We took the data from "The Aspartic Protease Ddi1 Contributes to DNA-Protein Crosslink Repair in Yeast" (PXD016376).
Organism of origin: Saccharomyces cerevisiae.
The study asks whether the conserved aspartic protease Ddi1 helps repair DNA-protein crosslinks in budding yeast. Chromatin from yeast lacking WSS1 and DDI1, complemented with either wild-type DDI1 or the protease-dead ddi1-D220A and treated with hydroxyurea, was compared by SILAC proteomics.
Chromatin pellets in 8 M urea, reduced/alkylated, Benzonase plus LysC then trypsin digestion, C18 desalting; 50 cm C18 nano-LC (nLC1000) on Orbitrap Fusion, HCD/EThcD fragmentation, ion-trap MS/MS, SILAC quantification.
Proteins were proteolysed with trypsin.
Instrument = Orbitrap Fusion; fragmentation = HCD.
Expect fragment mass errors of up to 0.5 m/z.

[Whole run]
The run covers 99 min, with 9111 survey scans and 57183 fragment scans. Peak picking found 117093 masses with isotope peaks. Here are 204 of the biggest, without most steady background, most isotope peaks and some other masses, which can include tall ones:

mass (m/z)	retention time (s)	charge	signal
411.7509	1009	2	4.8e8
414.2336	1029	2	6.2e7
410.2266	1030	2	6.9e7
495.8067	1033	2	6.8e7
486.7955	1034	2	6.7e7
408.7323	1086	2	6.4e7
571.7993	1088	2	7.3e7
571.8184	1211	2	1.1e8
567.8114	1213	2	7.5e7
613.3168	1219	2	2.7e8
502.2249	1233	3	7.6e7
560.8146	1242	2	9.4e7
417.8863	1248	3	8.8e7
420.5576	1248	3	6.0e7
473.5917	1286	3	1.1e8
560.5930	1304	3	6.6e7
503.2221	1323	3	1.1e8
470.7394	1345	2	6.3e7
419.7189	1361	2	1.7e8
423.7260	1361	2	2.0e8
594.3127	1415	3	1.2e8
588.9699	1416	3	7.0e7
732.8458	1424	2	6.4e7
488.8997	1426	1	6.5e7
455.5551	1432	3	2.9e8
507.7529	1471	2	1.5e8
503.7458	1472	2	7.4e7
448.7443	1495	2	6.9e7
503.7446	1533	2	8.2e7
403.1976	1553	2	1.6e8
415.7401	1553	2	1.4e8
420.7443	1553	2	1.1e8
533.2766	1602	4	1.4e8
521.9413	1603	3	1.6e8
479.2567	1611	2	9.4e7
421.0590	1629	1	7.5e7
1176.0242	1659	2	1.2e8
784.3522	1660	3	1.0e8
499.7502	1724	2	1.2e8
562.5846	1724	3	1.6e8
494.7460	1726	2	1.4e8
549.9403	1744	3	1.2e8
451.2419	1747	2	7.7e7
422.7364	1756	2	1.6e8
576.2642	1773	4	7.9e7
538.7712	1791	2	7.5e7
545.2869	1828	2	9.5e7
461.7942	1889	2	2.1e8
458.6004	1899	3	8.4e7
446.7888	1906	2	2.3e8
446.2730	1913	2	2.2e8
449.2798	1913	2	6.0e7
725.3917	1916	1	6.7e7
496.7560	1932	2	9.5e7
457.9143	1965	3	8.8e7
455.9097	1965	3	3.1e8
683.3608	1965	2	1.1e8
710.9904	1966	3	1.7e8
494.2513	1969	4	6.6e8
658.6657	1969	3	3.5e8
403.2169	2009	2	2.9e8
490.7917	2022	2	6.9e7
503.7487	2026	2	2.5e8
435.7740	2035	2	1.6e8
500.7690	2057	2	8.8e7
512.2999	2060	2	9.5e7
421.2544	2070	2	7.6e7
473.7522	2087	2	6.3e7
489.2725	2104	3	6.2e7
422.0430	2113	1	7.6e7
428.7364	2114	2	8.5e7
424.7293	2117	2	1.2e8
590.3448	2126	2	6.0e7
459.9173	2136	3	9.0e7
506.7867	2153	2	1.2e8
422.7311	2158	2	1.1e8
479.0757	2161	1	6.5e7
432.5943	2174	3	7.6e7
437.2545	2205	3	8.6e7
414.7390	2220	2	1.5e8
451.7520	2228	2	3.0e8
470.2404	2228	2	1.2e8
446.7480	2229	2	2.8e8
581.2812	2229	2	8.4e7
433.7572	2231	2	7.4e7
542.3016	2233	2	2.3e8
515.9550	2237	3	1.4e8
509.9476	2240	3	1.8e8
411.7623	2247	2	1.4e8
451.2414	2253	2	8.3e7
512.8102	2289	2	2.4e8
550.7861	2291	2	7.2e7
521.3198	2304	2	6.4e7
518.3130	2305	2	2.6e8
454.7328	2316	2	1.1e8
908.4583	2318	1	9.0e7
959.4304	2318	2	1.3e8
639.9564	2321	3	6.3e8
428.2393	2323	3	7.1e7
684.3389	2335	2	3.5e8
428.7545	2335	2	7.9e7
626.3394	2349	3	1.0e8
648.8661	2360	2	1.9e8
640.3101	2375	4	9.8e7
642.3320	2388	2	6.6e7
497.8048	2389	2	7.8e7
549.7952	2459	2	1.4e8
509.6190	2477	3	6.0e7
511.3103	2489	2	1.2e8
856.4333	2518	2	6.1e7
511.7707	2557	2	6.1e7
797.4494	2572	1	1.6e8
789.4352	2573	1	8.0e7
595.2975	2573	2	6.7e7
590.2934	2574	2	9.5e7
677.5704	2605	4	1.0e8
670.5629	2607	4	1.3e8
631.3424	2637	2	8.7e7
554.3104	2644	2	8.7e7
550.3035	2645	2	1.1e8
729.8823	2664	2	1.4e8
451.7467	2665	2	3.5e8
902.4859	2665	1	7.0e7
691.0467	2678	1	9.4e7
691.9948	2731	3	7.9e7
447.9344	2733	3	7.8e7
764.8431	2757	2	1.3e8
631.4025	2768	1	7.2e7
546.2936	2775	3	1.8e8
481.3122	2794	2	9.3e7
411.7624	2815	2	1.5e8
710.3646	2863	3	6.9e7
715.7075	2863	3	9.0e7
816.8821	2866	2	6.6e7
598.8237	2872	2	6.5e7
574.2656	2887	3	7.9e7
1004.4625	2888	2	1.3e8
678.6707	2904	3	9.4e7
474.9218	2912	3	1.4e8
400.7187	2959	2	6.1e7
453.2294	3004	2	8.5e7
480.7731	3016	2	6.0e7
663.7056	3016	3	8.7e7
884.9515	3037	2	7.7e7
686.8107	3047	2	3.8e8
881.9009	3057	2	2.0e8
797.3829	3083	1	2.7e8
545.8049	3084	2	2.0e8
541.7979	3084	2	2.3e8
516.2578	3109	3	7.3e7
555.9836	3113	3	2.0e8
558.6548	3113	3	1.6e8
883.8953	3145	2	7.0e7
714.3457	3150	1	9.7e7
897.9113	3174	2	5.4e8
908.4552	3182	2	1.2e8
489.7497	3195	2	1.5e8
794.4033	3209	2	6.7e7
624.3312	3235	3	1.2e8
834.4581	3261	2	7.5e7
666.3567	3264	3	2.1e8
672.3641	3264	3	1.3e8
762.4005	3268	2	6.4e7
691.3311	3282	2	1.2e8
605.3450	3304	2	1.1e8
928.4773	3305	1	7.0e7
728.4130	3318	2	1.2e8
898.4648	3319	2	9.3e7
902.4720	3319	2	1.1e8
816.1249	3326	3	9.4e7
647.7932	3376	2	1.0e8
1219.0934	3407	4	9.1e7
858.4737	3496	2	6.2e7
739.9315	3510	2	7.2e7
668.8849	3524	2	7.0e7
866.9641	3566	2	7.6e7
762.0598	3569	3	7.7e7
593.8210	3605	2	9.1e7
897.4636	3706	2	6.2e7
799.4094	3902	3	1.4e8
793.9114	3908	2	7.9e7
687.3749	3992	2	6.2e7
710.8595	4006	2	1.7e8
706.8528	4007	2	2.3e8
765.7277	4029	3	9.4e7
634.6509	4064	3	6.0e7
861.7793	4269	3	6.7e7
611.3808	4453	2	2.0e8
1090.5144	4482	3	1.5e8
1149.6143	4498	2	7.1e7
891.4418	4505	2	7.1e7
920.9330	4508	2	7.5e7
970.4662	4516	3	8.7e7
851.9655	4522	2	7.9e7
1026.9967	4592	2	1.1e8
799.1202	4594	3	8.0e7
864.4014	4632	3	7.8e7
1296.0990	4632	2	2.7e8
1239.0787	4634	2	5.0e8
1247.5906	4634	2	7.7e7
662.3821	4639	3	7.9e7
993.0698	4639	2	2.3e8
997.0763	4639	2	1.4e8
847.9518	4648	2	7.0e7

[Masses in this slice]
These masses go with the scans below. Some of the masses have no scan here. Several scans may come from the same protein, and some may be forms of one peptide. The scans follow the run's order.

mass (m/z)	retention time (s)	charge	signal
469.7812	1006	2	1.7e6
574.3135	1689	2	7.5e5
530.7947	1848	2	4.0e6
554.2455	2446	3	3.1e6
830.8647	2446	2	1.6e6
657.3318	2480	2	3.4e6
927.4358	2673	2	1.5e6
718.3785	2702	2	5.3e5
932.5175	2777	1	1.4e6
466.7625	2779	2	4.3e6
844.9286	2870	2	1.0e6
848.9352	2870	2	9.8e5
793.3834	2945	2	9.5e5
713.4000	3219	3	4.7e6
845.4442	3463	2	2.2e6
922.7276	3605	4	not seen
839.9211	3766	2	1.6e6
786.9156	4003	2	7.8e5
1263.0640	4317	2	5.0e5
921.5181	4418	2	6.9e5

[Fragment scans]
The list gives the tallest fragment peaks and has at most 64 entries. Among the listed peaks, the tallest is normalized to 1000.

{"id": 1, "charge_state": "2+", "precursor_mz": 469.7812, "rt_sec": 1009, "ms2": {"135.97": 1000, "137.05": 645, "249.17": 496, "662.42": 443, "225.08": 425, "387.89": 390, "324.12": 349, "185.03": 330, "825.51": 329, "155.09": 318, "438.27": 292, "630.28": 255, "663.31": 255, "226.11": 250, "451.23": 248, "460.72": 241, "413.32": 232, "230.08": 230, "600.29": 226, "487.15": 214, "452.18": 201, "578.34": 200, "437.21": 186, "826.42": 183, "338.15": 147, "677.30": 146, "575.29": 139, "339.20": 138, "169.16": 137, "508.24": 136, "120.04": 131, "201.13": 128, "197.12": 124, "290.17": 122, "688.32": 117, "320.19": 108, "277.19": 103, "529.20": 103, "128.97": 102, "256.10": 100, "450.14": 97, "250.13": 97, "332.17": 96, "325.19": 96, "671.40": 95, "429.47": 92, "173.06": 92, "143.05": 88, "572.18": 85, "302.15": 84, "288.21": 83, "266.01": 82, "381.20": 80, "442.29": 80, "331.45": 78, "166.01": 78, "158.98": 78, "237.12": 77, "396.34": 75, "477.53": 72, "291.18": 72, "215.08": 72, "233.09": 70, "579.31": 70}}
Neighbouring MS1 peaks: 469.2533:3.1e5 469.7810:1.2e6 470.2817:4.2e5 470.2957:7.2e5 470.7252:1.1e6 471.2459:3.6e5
Annotated peaks: y1 = 155.09; y2 = 226.11; y3 = 339.20; y4 = 438.27; y5 = 575.29; y5^2 = 288.21; y6 = 662.42; y7 = 825.51; y7^2 = 413.32; b2 = 277.19; b5 = 600.29; a2 = 249.17; prec-H2O^2 = 460.72; imm. Y = 135.97; y7+i = 826.42
Best match: IYSHVIAK[+8.0142] 99%
Protein: CTP synthase 1 (URA7, P28274)

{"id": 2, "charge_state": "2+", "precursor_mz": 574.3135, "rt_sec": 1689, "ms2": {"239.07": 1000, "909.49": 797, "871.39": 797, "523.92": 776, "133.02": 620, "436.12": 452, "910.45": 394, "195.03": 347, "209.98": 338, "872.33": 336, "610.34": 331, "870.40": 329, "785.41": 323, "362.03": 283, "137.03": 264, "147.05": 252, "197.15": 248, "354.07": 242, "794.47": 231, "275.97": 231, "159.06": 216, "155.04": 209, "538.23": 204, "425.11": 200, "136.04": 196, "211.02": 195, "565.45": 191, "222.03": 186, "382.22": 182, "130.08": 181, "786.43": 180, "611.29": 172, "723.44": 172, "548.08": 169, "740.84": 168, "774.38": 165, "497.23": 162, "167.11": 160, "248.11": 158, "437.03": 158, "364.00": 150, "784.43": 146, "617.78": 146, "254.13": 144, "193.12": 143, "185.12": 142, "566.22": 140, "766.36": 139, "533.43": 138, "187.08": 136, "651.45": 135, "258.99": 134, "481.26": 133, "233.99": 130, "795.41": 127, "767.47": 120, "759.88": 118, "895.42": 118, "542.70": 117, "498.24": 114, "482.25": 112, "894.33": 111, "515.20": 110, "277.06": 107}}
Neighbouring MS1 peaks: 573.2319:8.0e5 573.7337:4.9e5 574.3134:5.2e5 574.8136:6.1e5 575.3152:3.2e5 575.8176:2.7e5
Annotated peaks: y1 = 155.04; y2 = 254.13; y3 = 382.22; y4 = 497.23; y5 = 610.34; y6 = 723.44; y7 = 794.47; y8 = 909.49; y9^2 = 523.92; b2 = 239.07; b3 = 354.07; b4 = 425.11; b5 = 538.23; b6 = 651.45; b7 = 766.36; b8 = 894.33; prec-H2O^2 = 565.45; y5+i = 611.29; y7+i = 795.41; y8+i = 910.45
Best match: THDALLDQVK[+8.0142] 99%
Protein: Nucleolar complex protein 14 (NOP14, Q99207)

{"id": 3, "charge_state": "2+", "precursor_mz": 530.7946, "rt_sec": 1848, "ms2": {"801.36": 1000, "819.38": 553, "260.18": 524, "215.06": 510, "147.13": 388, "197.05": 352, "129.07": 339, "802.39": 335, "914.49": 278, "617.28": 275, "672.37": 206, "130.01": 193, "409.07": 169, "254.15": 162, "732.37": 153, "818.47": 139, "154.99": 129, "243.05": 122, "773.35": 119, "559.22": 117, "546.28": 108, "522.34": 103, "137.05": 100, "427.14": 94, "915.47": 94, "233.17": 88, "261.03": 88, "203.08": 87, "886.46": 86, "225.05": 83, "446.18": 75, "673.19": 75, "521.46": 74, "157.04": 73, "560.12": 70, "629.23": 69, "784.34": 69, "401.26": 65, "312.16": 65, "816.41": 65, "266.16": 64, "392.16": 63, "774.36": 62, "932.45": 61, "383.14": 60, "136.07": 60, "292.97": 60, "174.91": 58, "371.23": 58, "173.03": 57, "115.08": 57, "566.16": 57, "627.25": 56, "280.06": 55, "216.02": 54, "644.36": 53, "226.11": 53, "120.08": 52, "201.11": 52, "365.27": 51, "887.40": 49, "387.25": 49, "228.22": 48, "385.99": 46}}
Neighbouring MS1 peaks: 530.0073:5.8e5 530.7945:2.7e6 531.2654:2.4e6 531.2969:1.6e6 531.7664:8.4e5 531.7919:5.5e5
Annotated peaks: y1 = 147.13; y2 = 260.18; b3 = 446.18; b4 = 559.22; b5 = 672.37; b6 = 801.36; b7 = 914.49; y3-H2O = 371.23; b6-NH3 = 784.34; a1 = 129.07; a5 = 644.36; a6 = 773.35; y7-H2O or a7 = 886.46; b5+i = 673.19; b6+i = 802.39; b7+i = 915.47
Best match: RC[+57.0215]EILELK 98%
Protein: CTP synthase 1 (URA7, P28274)

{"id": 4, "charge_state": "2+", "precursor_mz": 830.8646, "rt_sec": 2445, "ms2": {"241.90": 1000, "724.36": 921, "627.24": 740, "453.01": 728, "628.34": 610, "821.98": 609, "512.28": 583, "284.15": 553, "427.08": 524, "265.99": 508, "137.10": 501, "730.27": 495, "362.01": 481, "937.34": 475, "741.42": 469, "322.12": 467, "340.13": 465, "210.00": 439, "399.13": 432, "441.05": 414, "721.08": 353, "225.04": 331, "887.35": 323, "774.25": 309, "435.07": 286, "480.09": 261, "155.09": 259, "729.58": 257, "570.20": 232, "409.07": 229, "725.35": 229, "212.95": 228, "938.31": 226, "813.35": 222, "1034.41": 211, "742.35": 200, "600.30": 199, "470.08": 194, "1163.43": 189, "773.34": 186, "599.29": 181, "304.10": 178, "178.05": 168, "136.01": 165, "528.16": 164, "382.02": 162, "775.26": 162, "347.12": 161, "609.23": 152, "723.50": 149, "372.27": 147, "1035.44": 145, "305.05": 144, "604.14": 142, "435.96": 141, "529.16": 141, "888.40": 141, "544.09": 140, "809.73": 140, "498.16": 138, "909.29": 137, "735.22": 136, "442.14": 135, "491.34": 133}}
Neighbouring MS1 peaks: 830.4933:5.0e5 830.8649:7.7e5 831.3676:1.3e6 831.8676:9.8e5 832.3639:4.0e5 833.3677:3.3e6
Annotated peaks: y1 = 155.09; y2 = 284.15; y3 = 399.13; y4 = 512.28; y6 = 724.36; y7 = 887.35; y9 = 1163.43; y12^2 = 730.27; y13^2 = 773.34; b3 = 340.13; b4 = 427.08; b5 = 498.16; b7 = 774.25; b8 = 937.34; y1-H2O = 137.10; b3-H2O = 322.12; b4-H2O = 409.07; b5-H2O = 480.09; a5 = 470.08; a6 = 599.29; b6-H2O or y5-H2O = 609.23; y5 or b6 = 627.24; b9 or y8 = 1034.41; prec-H2O^2 = 821.98; imm. Y = 136.01; y6+i = 725.35; b7+i = 775.26; y7+i = 888.40; b8+i = 938.31
Best match: DSHSAEFYPDIDEK[+8.0142] 99%
Protein: CTP synthase 1 (URA7, P28274)

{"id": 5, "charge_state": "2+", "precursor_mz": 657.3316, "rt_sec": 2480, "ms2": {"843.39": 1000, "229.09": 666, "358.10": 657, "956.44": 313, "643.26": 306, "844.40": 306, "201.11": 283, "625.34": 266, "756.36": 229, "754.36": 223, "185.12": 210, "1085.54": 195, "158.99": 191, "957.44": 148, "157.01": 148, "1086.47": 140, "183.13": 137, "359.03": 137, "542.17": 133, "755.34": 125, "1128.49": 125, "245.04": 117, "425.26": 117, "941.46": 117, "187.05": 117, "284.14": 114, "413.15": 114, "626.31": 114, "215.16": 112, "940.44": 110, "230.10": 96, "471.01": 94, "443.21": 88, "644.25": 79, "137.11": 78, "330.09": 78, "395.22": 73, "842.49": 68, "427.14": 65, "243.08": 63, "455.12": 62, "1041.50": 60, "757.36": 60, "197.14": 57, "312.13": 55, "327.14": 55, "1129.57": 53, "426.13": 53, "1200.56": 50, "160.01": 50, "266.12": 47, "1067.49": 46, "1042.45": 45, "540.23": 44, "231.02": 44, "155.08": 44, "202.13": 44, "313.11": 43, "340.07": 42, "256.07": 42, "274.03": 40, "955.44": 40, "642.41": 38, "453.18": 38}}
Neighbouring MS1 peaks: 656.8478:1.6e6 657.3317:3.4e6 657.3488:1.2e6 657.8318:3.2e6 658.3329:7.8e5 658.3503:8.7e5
Annotated peaks: y1 = 155.08; y2 = 284.14; y3 = 413.15; y4 = 542.17; y5 = 643.26; y6 = 756.36; y7 = 843.39; y8 = 956.44; y9 = 1085.54; y10 = 1200.56; b2 = 229.09; b3 = 358.10; y1-H2O = 137.11; y2-H2O = 266.12; y3-H2O = 395.22; y5-H2O = 625.34; y9-H2O = 1067.49; b3-H2O = 340.07; b4-H2O = 453.18; b5-H2O = 540.23; b7-H2O = 754.36; a2 = 201.11; a3 = 330.09; a4 = 443.21; b3+i = 359.03; y5-H2O+i = 626.31; y5+i = 644.25; b7-H2O+i = 755.34; y6+i = 757.36; y7+i = 844.40; y8+i = 957.44; y9+i = 1086.47
Best match: LDEISLTEEEK[+8.0142] 99%
Protein: CTP synthase 1 (URA7, P28274)

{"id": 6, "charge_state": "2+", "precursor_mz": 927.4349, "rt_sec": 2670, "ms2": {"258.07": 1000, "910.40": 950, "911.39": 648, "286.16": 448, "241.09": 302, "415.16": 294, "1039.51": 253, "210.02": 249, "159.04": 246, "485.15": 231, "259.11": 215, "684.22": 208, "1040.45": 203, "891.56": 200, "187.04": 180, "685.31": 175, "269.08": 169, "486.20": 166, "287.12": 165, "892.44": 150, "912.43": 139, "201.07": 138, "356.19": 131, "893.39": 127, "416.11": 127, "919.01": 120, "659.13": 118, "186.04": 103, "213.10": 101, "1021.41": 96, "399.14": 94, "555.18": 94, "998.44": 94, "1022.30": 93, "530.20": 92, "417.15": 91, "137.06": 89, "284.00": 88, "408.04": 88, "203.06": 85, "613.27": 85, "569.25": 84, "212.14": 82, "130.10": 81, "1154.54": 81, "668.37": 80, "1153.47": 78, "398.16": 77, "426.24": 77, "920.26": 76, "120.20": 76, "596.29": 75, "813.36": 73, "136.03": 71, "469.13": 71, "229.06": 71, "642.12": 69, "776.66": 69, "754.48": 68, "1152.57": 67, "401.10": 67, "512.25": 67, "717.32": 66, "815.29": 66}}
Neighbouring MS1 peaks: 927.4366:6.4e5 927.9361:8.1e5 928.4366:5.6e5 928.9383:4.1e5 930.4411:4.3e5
Annotated peaks: y2 = 269.08; y3 = 356.19; y4 = 485.15; y5 = 613.27; y7 = 813.36; y8 = 910.40; y9 = 1039.51; b2 = 286.16; b3 = 415.16; b4 = 486.20; b7 = 815.29; y1-H2O = 137.06; y5-NH3 = 596.29; y9-H2O = 1021.41; b3-NH3 = 398.16; b4-NH3 = 469.13; b5-H2O = 569.25; b10-NH3 = 1153.47; a2 = 258.07; b6-H2O or y6 = 684.22; y8+i = 911.39; y9+i = 1040.45
Best match: WVEATDLEPEAQESNK[+8.0142] 99%
Protein: CTP synthase 1 (URA7, P28274)

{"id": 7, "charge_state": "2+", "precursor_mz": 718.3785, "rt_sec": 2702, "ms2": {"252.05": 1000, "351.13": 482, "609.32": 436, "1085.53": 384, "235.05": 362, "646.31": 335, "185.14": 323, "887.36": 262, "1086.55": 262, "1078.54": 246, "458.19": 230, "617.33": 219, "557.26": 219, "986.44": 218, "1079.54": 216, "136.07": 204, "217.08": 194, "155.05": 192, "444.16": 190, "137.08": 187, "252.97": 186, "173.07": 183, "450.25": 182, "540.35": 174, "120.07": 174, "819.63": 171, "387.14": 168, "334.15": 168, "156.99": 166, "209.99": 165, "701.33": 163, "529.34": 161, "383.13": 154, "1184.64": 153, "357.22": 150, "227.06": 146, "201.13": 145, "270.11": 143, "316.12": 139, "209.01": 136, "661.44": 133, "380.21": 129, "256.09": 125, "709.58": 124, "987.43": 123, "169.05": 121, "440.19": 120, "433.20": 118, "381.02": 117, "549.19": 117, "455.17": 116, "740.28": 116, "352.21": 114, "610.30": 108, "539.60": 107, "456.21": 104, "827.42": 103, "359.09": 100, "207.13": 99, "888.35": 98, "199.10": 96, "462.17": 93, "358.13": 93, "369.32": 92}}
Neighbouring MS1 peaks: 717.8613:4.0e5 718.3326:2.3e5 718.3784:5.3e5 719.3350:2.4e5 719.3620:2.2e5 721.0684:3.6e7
Annotated peaks: y1 = 155.05; y2 = 270.11; y3 = 383.13; y5 = 609.32; y6 = 740.28; y7 = 887.36; y7^2 = 444.16; y8 = 986.44; y9 = 1085.53; y10 = 1184.64; y11^2 = 661.44; b2 = 252.05; b3 = 351.13; b4 = 450.25; b5 = 549.19; b7 = 827.42; b2-NH3 = 235.05; b3-NH3 = 334.15; b4-NH3 = 433.20; prec-H2O^2 = 709.58; imm. F = 120.07; b3+i = 352.21; y5+i = 610.30; y7+i = 888.35; y8+i = 987.43; y9+i = 1086.55
Best match: NHVVVFMPEIDK[+8.0142] 99%
Protein: CTP synthase 1 (URA7, P28274)

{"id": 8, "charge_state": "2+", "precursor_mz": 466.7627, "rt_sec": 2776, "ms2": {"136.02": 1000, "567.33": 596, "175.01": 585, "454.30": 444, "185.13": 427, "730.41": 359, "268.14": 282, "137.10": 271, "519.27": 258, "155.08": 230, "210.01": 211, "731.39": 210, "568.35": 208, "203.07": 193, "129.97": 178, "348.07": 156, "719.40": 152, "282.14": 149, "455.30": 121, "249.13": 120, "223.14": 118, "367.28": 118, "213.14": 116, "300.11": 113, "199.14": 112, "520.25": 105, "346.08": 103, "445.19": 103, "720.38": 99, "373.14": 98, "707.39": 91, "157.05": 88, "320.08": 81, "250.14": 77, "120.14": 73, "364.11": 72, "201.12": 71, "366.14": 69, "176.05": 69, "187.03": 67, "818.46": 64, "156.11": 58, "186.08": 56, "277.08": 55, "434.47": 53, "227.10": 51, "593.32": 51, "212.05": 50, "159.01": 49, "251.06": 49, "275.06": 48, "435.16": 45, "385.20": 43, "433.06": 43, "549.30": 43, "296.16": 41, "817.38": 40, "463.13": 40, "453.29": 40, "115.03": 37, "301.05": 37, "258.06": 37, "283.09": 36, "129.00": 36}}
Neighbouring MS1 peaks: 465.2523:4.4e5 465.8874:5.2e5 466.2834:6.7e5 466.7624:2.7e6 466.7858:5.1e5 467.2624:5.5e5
Annotated peaks: y1 = 155.08; y2 = 268.14; y3 = 367.28; y4 = 454.30; y5 = 567.33; y6 = 730.41; y7 = 817.38; b2 = 203.07; b3 = 366.14; y5-H2O = 549.30; b2-H2O = 185.13; b3-H2O = 348.07; a2 = 175.01; imm. Y = 136.02; y4+i = 455.30; y5+i = 568.35; y6+i = 731.39
Best match: DSYLSVIK[+8.0142] 99%
Protein: CTP synthase 1 (URA7, P28274)

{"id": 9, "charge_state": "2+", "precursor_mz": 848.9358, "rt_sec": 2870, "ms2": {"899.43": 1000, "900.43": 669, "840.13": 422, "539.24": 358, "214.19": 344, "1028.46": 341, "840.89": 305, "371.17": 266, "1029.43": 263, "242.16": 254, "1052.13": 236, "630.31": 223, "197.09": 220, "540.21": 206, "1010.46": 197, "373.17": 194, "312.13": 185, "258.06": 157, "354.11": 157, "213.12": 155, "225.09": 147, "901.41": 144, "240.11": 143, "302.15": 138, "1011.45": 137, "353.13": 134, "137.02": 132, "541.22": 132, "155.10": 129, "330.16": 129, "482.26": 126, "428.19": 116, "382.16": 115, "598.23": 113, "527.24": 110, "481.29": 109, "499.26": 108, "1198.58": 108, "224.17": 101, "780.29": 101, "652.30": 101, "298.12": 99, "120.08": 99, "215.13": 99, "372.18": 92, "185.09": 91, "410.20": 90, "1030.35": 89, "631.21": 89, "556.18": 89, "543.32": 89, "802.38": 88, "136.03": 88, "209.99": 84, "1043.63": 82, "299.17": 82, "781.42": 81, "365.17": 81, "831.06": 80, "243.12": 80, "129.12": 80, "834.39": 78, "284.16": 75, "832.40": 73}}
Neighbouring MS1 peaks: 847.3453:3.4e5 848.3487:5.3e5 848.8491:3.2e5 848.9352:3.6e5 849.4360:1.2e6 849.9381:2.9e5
Annotated peaks: y1 = 155.10; y2 = 302.15; y3 = 373.17; y5 = 543.32; y6 = 630.31; y8 = 802.38; y9 = 899.43; y10 = 1028.46; y12 = 1198.58; b2 = 242.16; b3 = 371.17; b4 = 499.26; b5 = 556.18; y1-H2O = 137.02; y2-H2O = 284.16; y10-H2O = 1010.46; b2-H2O = 224.17; b2-NH3 = 225.09; b3-H2O = 353.13; b3-NH3 = 354.11; b4-H2O = 481.29; b4-NH3 = 482.26; b5-NH3 = 539.24; b6-NH3 = 652.30; b7-H2O = 780.29; a2 = 214.19; prec-H2O^2 = 840.13; imm. F = 120.08; b3+i = 372.18; y6+i = 631.21; y9+i = 900.43; y10+i = 1029.43
Best match: QLEQGIEPGDSGIAFK[+8.0142] 99%
Protein: ATP-dependent permease PDR12 (PDR12, Q02785)

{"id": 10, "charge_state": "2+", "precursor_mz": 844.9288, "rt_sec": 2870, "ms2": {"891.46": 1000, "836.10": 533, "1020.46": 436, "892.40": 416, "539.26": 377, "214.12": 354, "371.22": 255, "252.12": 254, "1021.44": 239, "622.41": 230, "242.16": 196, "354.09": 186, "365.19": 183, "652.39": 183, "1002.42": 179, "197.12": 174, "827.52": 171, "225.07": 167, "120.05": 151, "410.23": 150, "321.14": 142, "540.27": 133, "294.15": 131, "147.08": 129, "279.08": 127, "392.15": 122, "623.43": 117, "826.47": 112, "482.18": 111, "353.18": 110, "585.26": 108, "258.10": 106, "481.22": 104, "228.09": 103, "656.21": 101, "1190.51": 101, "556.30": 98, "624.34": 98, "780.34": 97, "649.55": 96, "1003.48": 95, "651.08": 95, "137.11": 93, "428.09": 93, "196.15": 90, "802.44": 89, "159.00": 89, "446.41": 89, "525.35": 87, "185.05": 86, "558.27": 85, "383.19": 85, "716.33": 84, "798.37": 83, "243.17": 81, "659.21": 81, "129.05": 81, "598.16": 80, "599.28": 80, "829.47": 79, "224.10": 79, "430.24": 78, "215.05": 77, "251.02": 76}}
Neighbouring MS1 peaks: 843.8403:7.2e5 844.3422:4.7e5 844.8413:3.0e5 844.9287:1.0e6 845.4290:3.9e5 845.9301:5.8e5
Compared with scan 9, the neutral mass is about 8.01 Da lighter. Recurring here: scan 9's b2, b3 and b5. Shifted by that mass: that scan's y1 to 147.08, y2 to 294.15, y3 to 365.19, y6 to 622.41, y9 to 891.46.
Annotated peaks: y1 = 147.08; y2 = 294.15; y3 = 365.19; y6 = 622.41; y9 = 891.46; y9^2 = 446.41; y10 = 1020.46; y12 = 1190.51; b2 = 242.16; b3 = 371.22; b5 = 556.30; b7 = 798.37; y1-H2O = 129.05; b2-H2O = 224.10; b2-NH3 = 225.07; b3-H2O = 353.18; b3-NH3 = 354.09; b4-H2O = 481.22; b4-NH3 = 482.18; b5-NH3 = 539.26; b6-NH3 = 652.39; b7-H2O = 780.34; a2 = 214.12; prec-H2O^2 = 836.10; imm. F = 120.05; b5-NH3+i = 540.27; y6+i = 623.43; y9+i = 892.40; y10+i = 1021.44
Best match: QLEQGIEPGDSGIAFK 99%
Protein: ATP-dependent permease PDR12 (PDR12, Q02785)

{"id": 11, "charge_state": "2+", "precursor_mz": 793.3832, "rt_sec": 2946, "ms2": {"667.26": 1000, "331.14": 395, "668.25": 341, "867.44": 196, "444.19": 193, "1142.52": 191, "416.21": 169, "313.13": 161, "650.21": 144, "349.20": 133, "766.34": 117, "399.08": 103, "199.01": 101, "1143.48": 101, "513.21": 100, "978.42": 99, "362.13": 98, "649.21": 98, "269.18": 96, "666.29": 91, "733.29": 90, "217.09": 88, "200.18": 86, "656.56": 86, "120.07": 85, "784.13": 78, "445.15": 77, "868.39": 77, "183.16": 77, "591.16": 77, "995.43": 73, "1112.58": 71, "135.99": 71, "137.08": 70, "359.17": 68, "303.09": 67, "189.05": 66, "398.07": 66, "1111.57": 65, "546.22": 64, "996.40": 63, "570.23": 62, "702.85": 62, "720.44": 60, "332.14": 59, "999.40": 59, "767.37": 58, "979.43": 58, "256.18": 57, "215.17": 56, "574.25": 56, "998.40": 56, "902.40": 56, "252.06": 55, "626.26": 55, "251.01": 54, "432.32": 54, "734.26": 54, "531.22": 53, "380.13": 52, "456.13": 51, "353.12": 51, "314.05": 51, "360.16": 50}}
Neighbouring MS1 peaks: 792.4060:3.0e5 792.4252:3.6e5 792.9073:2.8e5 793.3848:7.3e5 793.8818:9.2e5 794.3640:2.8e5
Annotated peaks: y2 = 269.18; y3 = 398.07; y4 = 513.21; y5 = 570.23; y6 = 667.26; y7 = 766.34; y8 = 867.44; y9 = 995.43; y10 = 1142.52; b2 = 217.09; b3 = 331.14; b4 = 444.19; b5 = 591.16; y2-NH3 = 252.06; y3-H2O = 380.13; y6-H2O = 649.21; y6-NH3 = 650.21; y9-NH3 = 978.42; b2-H2O = 199.01; b3-H2O = 313.13; b5-NH3 = 574.25; b8-NH3 = 902.40; b9-H2O = 998.40; b9-NH3 = 999.40; a2 = 189.05; a3 = 303.09; a4 = 416.21; imm. F = 120.07; b4+i = 445.15; y6+i = 668.25; y7+i = 767.37; y8+i = 868.39; y9-NH3+i = 979.43; y10+i = 1143.48
Best match: DTNIFQTVPGDENK[+8.0142] 99%
Protein: ATP-dependent permease PDR12 (PDR12, Q02785)

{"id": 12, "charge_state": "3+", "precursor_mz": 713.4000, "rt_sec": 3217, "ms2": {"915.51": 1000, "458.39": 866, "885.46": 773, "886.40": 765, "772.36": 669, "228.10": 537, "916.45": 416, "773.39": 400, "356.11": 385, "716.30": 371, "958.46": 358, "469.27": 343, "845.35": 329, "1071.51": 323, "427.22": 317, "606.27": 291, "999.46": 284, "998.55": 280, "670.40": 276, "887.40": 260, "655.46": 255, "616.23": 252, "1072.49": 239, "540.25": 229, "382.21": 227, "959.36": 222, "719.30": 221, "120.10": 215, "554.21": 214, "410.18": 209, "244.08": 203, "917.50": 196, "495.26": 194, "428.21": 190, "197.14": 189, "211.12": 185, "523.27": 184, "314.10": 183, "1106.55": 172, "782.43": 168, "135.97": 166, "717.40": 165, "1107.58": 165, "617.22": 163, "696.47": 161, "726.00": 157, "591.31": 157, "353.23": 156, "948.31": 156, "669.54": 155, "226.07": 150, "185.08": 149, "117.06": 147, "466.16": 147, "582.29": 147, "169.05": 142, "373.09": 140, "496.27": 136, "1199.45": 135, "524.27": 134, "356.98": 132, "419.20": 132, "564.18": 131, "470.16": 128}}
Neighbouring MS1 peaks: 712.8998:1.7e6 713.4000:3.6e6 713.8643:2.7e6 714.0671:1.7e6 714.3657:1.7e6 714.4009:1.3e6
Annotated peaks: y4 = 469.27; y5 = 606.27; y6 = 719.30; y8 = 915.51; y8^2 = 458.39; y13^2 = 726.00; y14^2 = 782.43; y17^2 = 948.31; b2 = 244.08; b2-H2O = 226.07; b3-H2O = 373.09; b10-H2O = 1106.55; b6-H2O or y18^3 = 670.40; imm. F = 120.10; y4+i = 470.16; y8+i = 916.45
Best match: ENFALIHVSLVPVIHGEQK[+8.0142] 99%
Protein: CTP synthase 1 (URA7, P28274) (or a close relative)

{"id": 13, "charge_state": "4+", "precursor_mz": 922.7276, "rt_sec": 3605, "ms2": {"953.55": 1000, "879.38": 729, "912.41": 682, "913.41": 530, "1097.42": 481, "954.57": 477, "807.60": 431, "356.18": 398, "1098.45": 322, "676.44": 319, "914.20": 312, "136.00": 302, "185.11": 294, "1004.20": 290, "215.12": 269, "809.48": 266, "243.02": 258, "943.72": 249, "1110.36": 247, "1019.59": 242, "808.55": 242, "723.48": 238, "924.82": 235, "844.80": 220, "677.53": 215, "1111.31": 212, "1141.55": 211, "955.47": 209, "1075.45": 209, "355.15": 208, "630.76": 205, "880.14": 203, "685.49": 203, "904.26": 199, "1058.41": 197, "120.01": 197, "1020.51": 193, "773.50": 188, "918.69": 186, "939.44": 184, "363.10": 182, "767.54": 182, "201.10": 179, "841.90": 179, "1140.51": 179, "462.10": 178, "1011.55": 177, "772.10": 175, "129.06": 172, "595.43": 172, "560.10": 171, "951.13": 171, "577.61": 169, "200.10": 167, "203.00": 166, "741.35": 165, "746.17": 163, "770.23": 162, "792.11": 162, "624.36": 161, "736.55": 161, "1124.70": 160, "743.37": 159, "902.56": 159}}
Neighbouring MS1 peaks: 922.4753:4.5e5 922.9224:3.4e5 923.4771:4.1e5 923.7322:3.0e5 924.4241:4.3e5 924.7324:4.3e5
Annotated peaks: y6 = 743.37; y8 = 953.55; y19^2 = 1110.36; y24^3 = 924.82; y25^3 = 943.72; b2 = 185.11; b12^2 = 685.49; b14^2 = 792.11; b23^3 = 879.38; b24^3 = 912.41; y1-H2O = 129.06; imm. F = 120.01; imm. Y = 136.00; y8+i = 954.57
Best match: IAMFC[+57.0215]HVGPEQVVNVHDVNSTYHVPLLLLEQK picked at isotope +1 95%
Protein: CTP synthase 1 (URA7, P28274)

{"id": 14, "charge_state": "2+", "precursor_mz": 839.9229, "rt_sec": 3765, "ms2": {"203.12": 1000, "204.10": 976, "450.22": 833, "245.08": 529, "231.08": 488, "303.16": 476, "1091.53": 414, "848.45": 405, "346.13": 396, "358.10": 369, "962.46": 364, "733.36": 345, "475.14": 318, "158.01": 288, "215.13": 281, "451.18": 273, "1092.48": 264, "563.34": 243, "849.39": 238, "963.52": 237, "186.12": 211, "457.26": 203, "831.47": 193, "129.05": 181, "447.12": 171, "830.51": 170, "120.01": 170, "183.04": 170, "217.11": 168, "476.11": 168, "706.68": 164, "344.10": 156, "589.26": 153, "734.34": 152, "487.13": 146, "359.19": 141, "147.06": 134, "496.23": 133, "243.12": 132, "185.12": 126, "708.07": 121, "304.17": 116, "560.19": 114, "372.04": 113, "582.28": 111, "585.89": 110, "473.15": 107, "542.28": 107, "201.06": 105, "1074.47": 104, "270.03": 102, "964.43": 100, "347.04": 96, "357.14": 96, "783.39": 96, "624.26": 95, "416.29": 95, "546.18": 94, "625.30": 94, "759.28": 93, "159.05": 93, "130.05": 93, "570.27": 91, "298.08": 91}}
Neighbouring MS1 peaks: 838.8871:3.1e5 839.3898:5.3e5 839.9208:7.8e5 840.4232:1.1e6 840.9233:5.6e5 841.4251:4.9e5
Annotated peaks: y1 = 147.06; y2 = 204.10; y3 = 303.16; y4 = 450.22; y5 = 563.34; y7 = 733.36; y8 = 848.45; y9 = 962.46; y10 = 1091.53; b2 = 231.08; b3 = 346.13; b4 = 475.14; y1-H2O = 129.05; y2-H2O = 186.12; y10-NH3 = 1074.47; b5-H2O = 570.27; a2 = 203.12; a4 = 447.12; a5 = 560.19; imm. F = 120.01; y4+i = 451.18; y7+i = 734.34; y8+i = 849.39; y9+i = 963.52; y10+i = 1092.48
Best match: MVDELENN[+0.9840]GLIFVGK 90%
Protein: CTP synthase 1 (URA7, P28274)

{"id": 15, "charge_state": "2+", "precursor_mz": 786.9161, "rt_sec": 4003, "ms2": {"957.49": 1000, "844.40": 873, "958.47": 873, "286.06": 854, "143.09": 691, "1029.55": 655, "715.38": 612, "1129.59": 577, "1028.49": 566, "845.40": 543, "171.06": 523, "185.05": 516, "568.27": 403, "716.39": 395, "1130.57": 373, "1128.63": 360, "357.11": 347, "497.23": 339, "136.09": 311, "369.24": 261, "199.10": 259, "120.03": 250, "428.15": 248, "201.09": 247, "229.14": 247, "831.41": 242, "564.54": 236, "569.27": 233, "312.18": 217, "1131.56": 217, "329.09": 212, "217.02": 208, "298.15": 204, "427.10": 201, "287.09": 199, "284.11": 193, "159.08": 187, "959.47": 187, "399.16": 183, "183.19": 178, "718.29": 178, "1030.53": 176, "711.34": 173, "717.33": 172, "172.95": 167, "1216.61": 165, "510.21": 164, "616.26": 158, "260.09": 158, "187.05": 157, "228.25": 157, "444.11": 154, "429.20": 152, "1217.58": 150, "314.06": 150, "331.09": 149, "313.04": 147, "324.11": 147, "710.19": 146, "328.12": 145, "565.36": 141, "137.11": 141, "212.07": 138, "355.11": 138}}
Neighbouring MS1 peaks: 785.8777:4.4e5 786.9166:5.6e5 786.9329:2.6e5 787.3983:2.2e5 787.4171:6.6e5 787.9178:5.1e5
Annotated peaks: y1 = 185.05; y2 = 298.15; y3 = 369.24; y4 = 497.23; y5 = 568.27; y6 = 715.38; y7 = 844.40; y8 = 957.49; y9 = 1028.49; y10 = 1129.59; y11 = 1216.61; b2 = 171.06; b3 = 286.06; b4 = 357.11; b5 = 444.11; b7 = 616.26; b8-H2O = 711.34; a2 = 143.09; a4 = 329.09; imm. F = 120.03; y7+i = 845.40; y10+i = 1130.57; y11+i = 1217.58
Best match: GLDASTALEFAQAIR[+10.0083] 99%
Protein: ATP-dependent permease PDR12 (PDR12, Q02785)

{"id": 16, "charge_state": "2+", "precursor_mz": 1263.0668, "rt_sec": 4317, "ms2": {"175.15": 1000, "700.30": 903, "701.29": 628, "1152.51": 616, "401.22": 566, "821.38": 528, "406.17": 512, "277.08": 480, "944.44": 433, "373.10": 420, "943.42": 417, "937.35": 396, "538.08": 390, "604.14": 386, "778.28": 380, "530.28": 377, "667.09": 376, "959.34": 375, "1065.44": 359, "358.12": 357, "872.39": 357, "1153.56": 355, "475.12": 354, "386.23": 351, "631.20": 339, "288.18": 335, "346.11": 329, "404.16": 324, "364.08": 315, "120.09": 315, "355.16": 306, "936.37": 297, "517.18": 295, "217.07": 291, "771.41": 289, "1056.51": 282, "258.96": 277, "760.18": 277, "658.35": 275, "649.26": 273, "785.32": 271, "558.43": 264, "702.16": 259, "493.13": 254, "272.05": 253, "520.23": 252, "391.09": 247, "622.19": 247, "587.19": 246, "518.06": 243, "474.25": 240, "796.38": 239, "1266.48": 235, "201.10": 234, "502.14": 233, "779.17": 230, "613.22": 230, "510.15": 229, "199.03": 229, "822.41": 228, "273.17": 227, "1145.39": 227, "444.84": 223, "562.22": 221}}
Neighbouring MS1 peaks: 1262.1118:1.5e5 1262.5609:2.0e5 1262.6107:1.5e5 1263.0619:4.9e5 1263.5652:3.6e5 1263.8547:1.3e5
Annotated peaks: y1 = 175.15; y2 = 288.18; y3 = 401.22; y4 = 530.28; y5 = 658.35; y6 = 821.38; y7 = 936.37; y8 = 1065.44; y9 = 1152.51; y10 = 1266.48; b4 = 391.09; b5 = 538.08; b6 = 667.09; b7 = 796.38; b8 = 959.34; b9 = 1145.39; b4-H2O = 373.10; b5-H2O = 520.23; b6-H2O = 649.26; b7-H2O = 778.28; a5 = 510.15; imm. F = 120.09; b7-H2O+i = 779.17; y6+i = 822.41; y9+i = 1153.56
Best match: SSSEFEEYWLNSEDYQELLR picked at isotope +1 99%
Protein: ATP-dependent permease PDR12 (PDR12, Q02785)

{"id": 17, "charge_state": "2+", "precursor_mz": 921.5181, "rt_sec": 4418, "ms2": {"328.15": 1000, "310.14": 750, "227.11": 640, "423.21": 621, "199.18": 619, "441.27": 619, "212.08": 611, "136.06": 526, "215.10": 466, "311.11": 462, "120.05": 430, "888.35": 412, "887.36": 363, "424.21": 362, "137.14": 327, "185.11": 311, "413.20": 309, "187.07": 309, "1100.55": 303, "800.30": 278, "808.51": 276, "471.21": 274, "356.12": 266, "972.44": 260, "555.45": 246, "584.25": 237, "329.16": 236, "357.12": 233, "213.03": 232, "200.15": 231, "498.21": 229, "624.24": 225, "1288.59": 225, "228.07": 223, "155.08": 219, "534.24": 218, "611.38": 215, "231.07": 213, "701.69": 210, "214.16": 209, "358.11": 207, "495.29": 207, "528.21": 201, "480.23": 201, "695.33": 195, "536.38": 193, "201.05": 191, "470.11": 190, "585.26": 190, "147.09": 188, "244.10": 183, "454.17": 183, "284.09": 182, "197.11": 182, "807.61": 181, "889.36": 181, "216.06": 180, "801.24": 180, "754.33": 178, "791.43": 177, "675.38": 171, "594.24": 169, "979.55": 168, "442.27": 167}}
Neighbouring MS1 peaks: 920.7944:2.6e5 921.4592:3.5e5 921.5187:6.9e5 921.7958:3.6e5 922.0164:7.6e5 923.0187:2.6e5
Annotated peaks: y1 = 155.08; y2 = 212.08; y5 = 495.29; y6 = 624.24; y7 = 695.33; y9 = 972.44; y10 = 1100.55; y12 = 1288.59; y15^2 = 808.51; b2 = 227.11; b3 = 328.15; b4 = 441.27; b6 = 611.38; b3-H2O = 310.14; b4-H2O = 423.21; b5-H2O = 536.38; a2 = 199.18; a4 = 413.20; imm. Y = 136.06; b4+i = 442.27
Best match: IITLLGMQNYAEALVGK[+8.0142] 99%
Protein: ATP-dependent permease PDR12 (PDR12, Q02785)

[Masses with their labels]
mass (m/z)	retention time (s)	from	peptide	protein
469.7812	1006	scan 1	IYSHVIAK[+8.0142]	URA7
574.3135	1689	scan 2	THDALLDQVK[+8.0142]	NOP14
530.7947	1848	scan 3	RC[+57.0215]EILELK	URA7
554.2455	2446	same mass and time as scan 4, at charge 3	DSHSAEFYPDIDEK[+8.0142]	URA7
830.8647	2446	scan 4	DSHSAEFYPDIDEK[+8.0142]	URA7
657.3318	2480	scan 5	LDEISLTEEEK[+8.0142]	URA7
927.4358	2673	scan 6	WVEATDLEPEAQESNK[+8.0142]	URA7
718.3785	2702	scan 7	NHVVVFMPEIDK[+8.0142]	URA7
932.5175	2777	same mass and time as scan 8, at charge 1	DSYLSVIK[+8.0142]	URA7
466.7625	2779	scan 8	DSYLSVIK[+8.0142]	URA7
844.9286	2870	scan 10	QLEQGIEPGDSGIAFK	PDR12
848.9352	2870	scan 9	QLEQGIEPGDSGIAFK[+8.0142]	PDR12
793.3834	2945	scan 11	DTNIFQTVPGDENK[+8.0142]	PDR12
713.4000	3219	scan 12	ENFALIHVSLVPVIHGEQK[+8.0142]	URA7 (or a close relative)
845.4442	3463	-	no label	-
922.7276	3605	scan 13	IAMFC[+57.0215]HVGPEQVVNVHDVNSTYHVPLLLLEQK picked at isotope +1	URA7
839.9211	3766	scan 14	MVDELENN[+0.9840]GLIFVGK	URA7
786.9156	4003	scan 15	GLDASTALEFAQAIR[+10.0083]	PDR12
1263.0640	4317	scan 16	SSSEFEEYWLNSEDYQELLR picked at isotope +1	PDR12
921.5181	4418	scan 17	IITLLGMQNYAEALVGK[+8.0142]	PDR12

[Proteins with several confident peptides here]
- Scans 1, 3, 4, 5, 6, 7, 8, 12, 13 and 14: 10 peptides of CTP synthase 1 (URA7, P28274). These scans cover residues 93-100, 173-191, 228-259, 270-280, 317-324, 341-356, 423-448, 497-511 and 517-524 of its 579 residues. 1 of the peptides could also come from a close relative.
- Scans 9, 10, 11, 15, 16 and 17: 5 peptides of ATP-dependent permease PDR12 (PDR12, Q02785). These scans cover residues 102-117, 325-339, 430-449, 962-978 and 1494-1507 of its 1511 residues.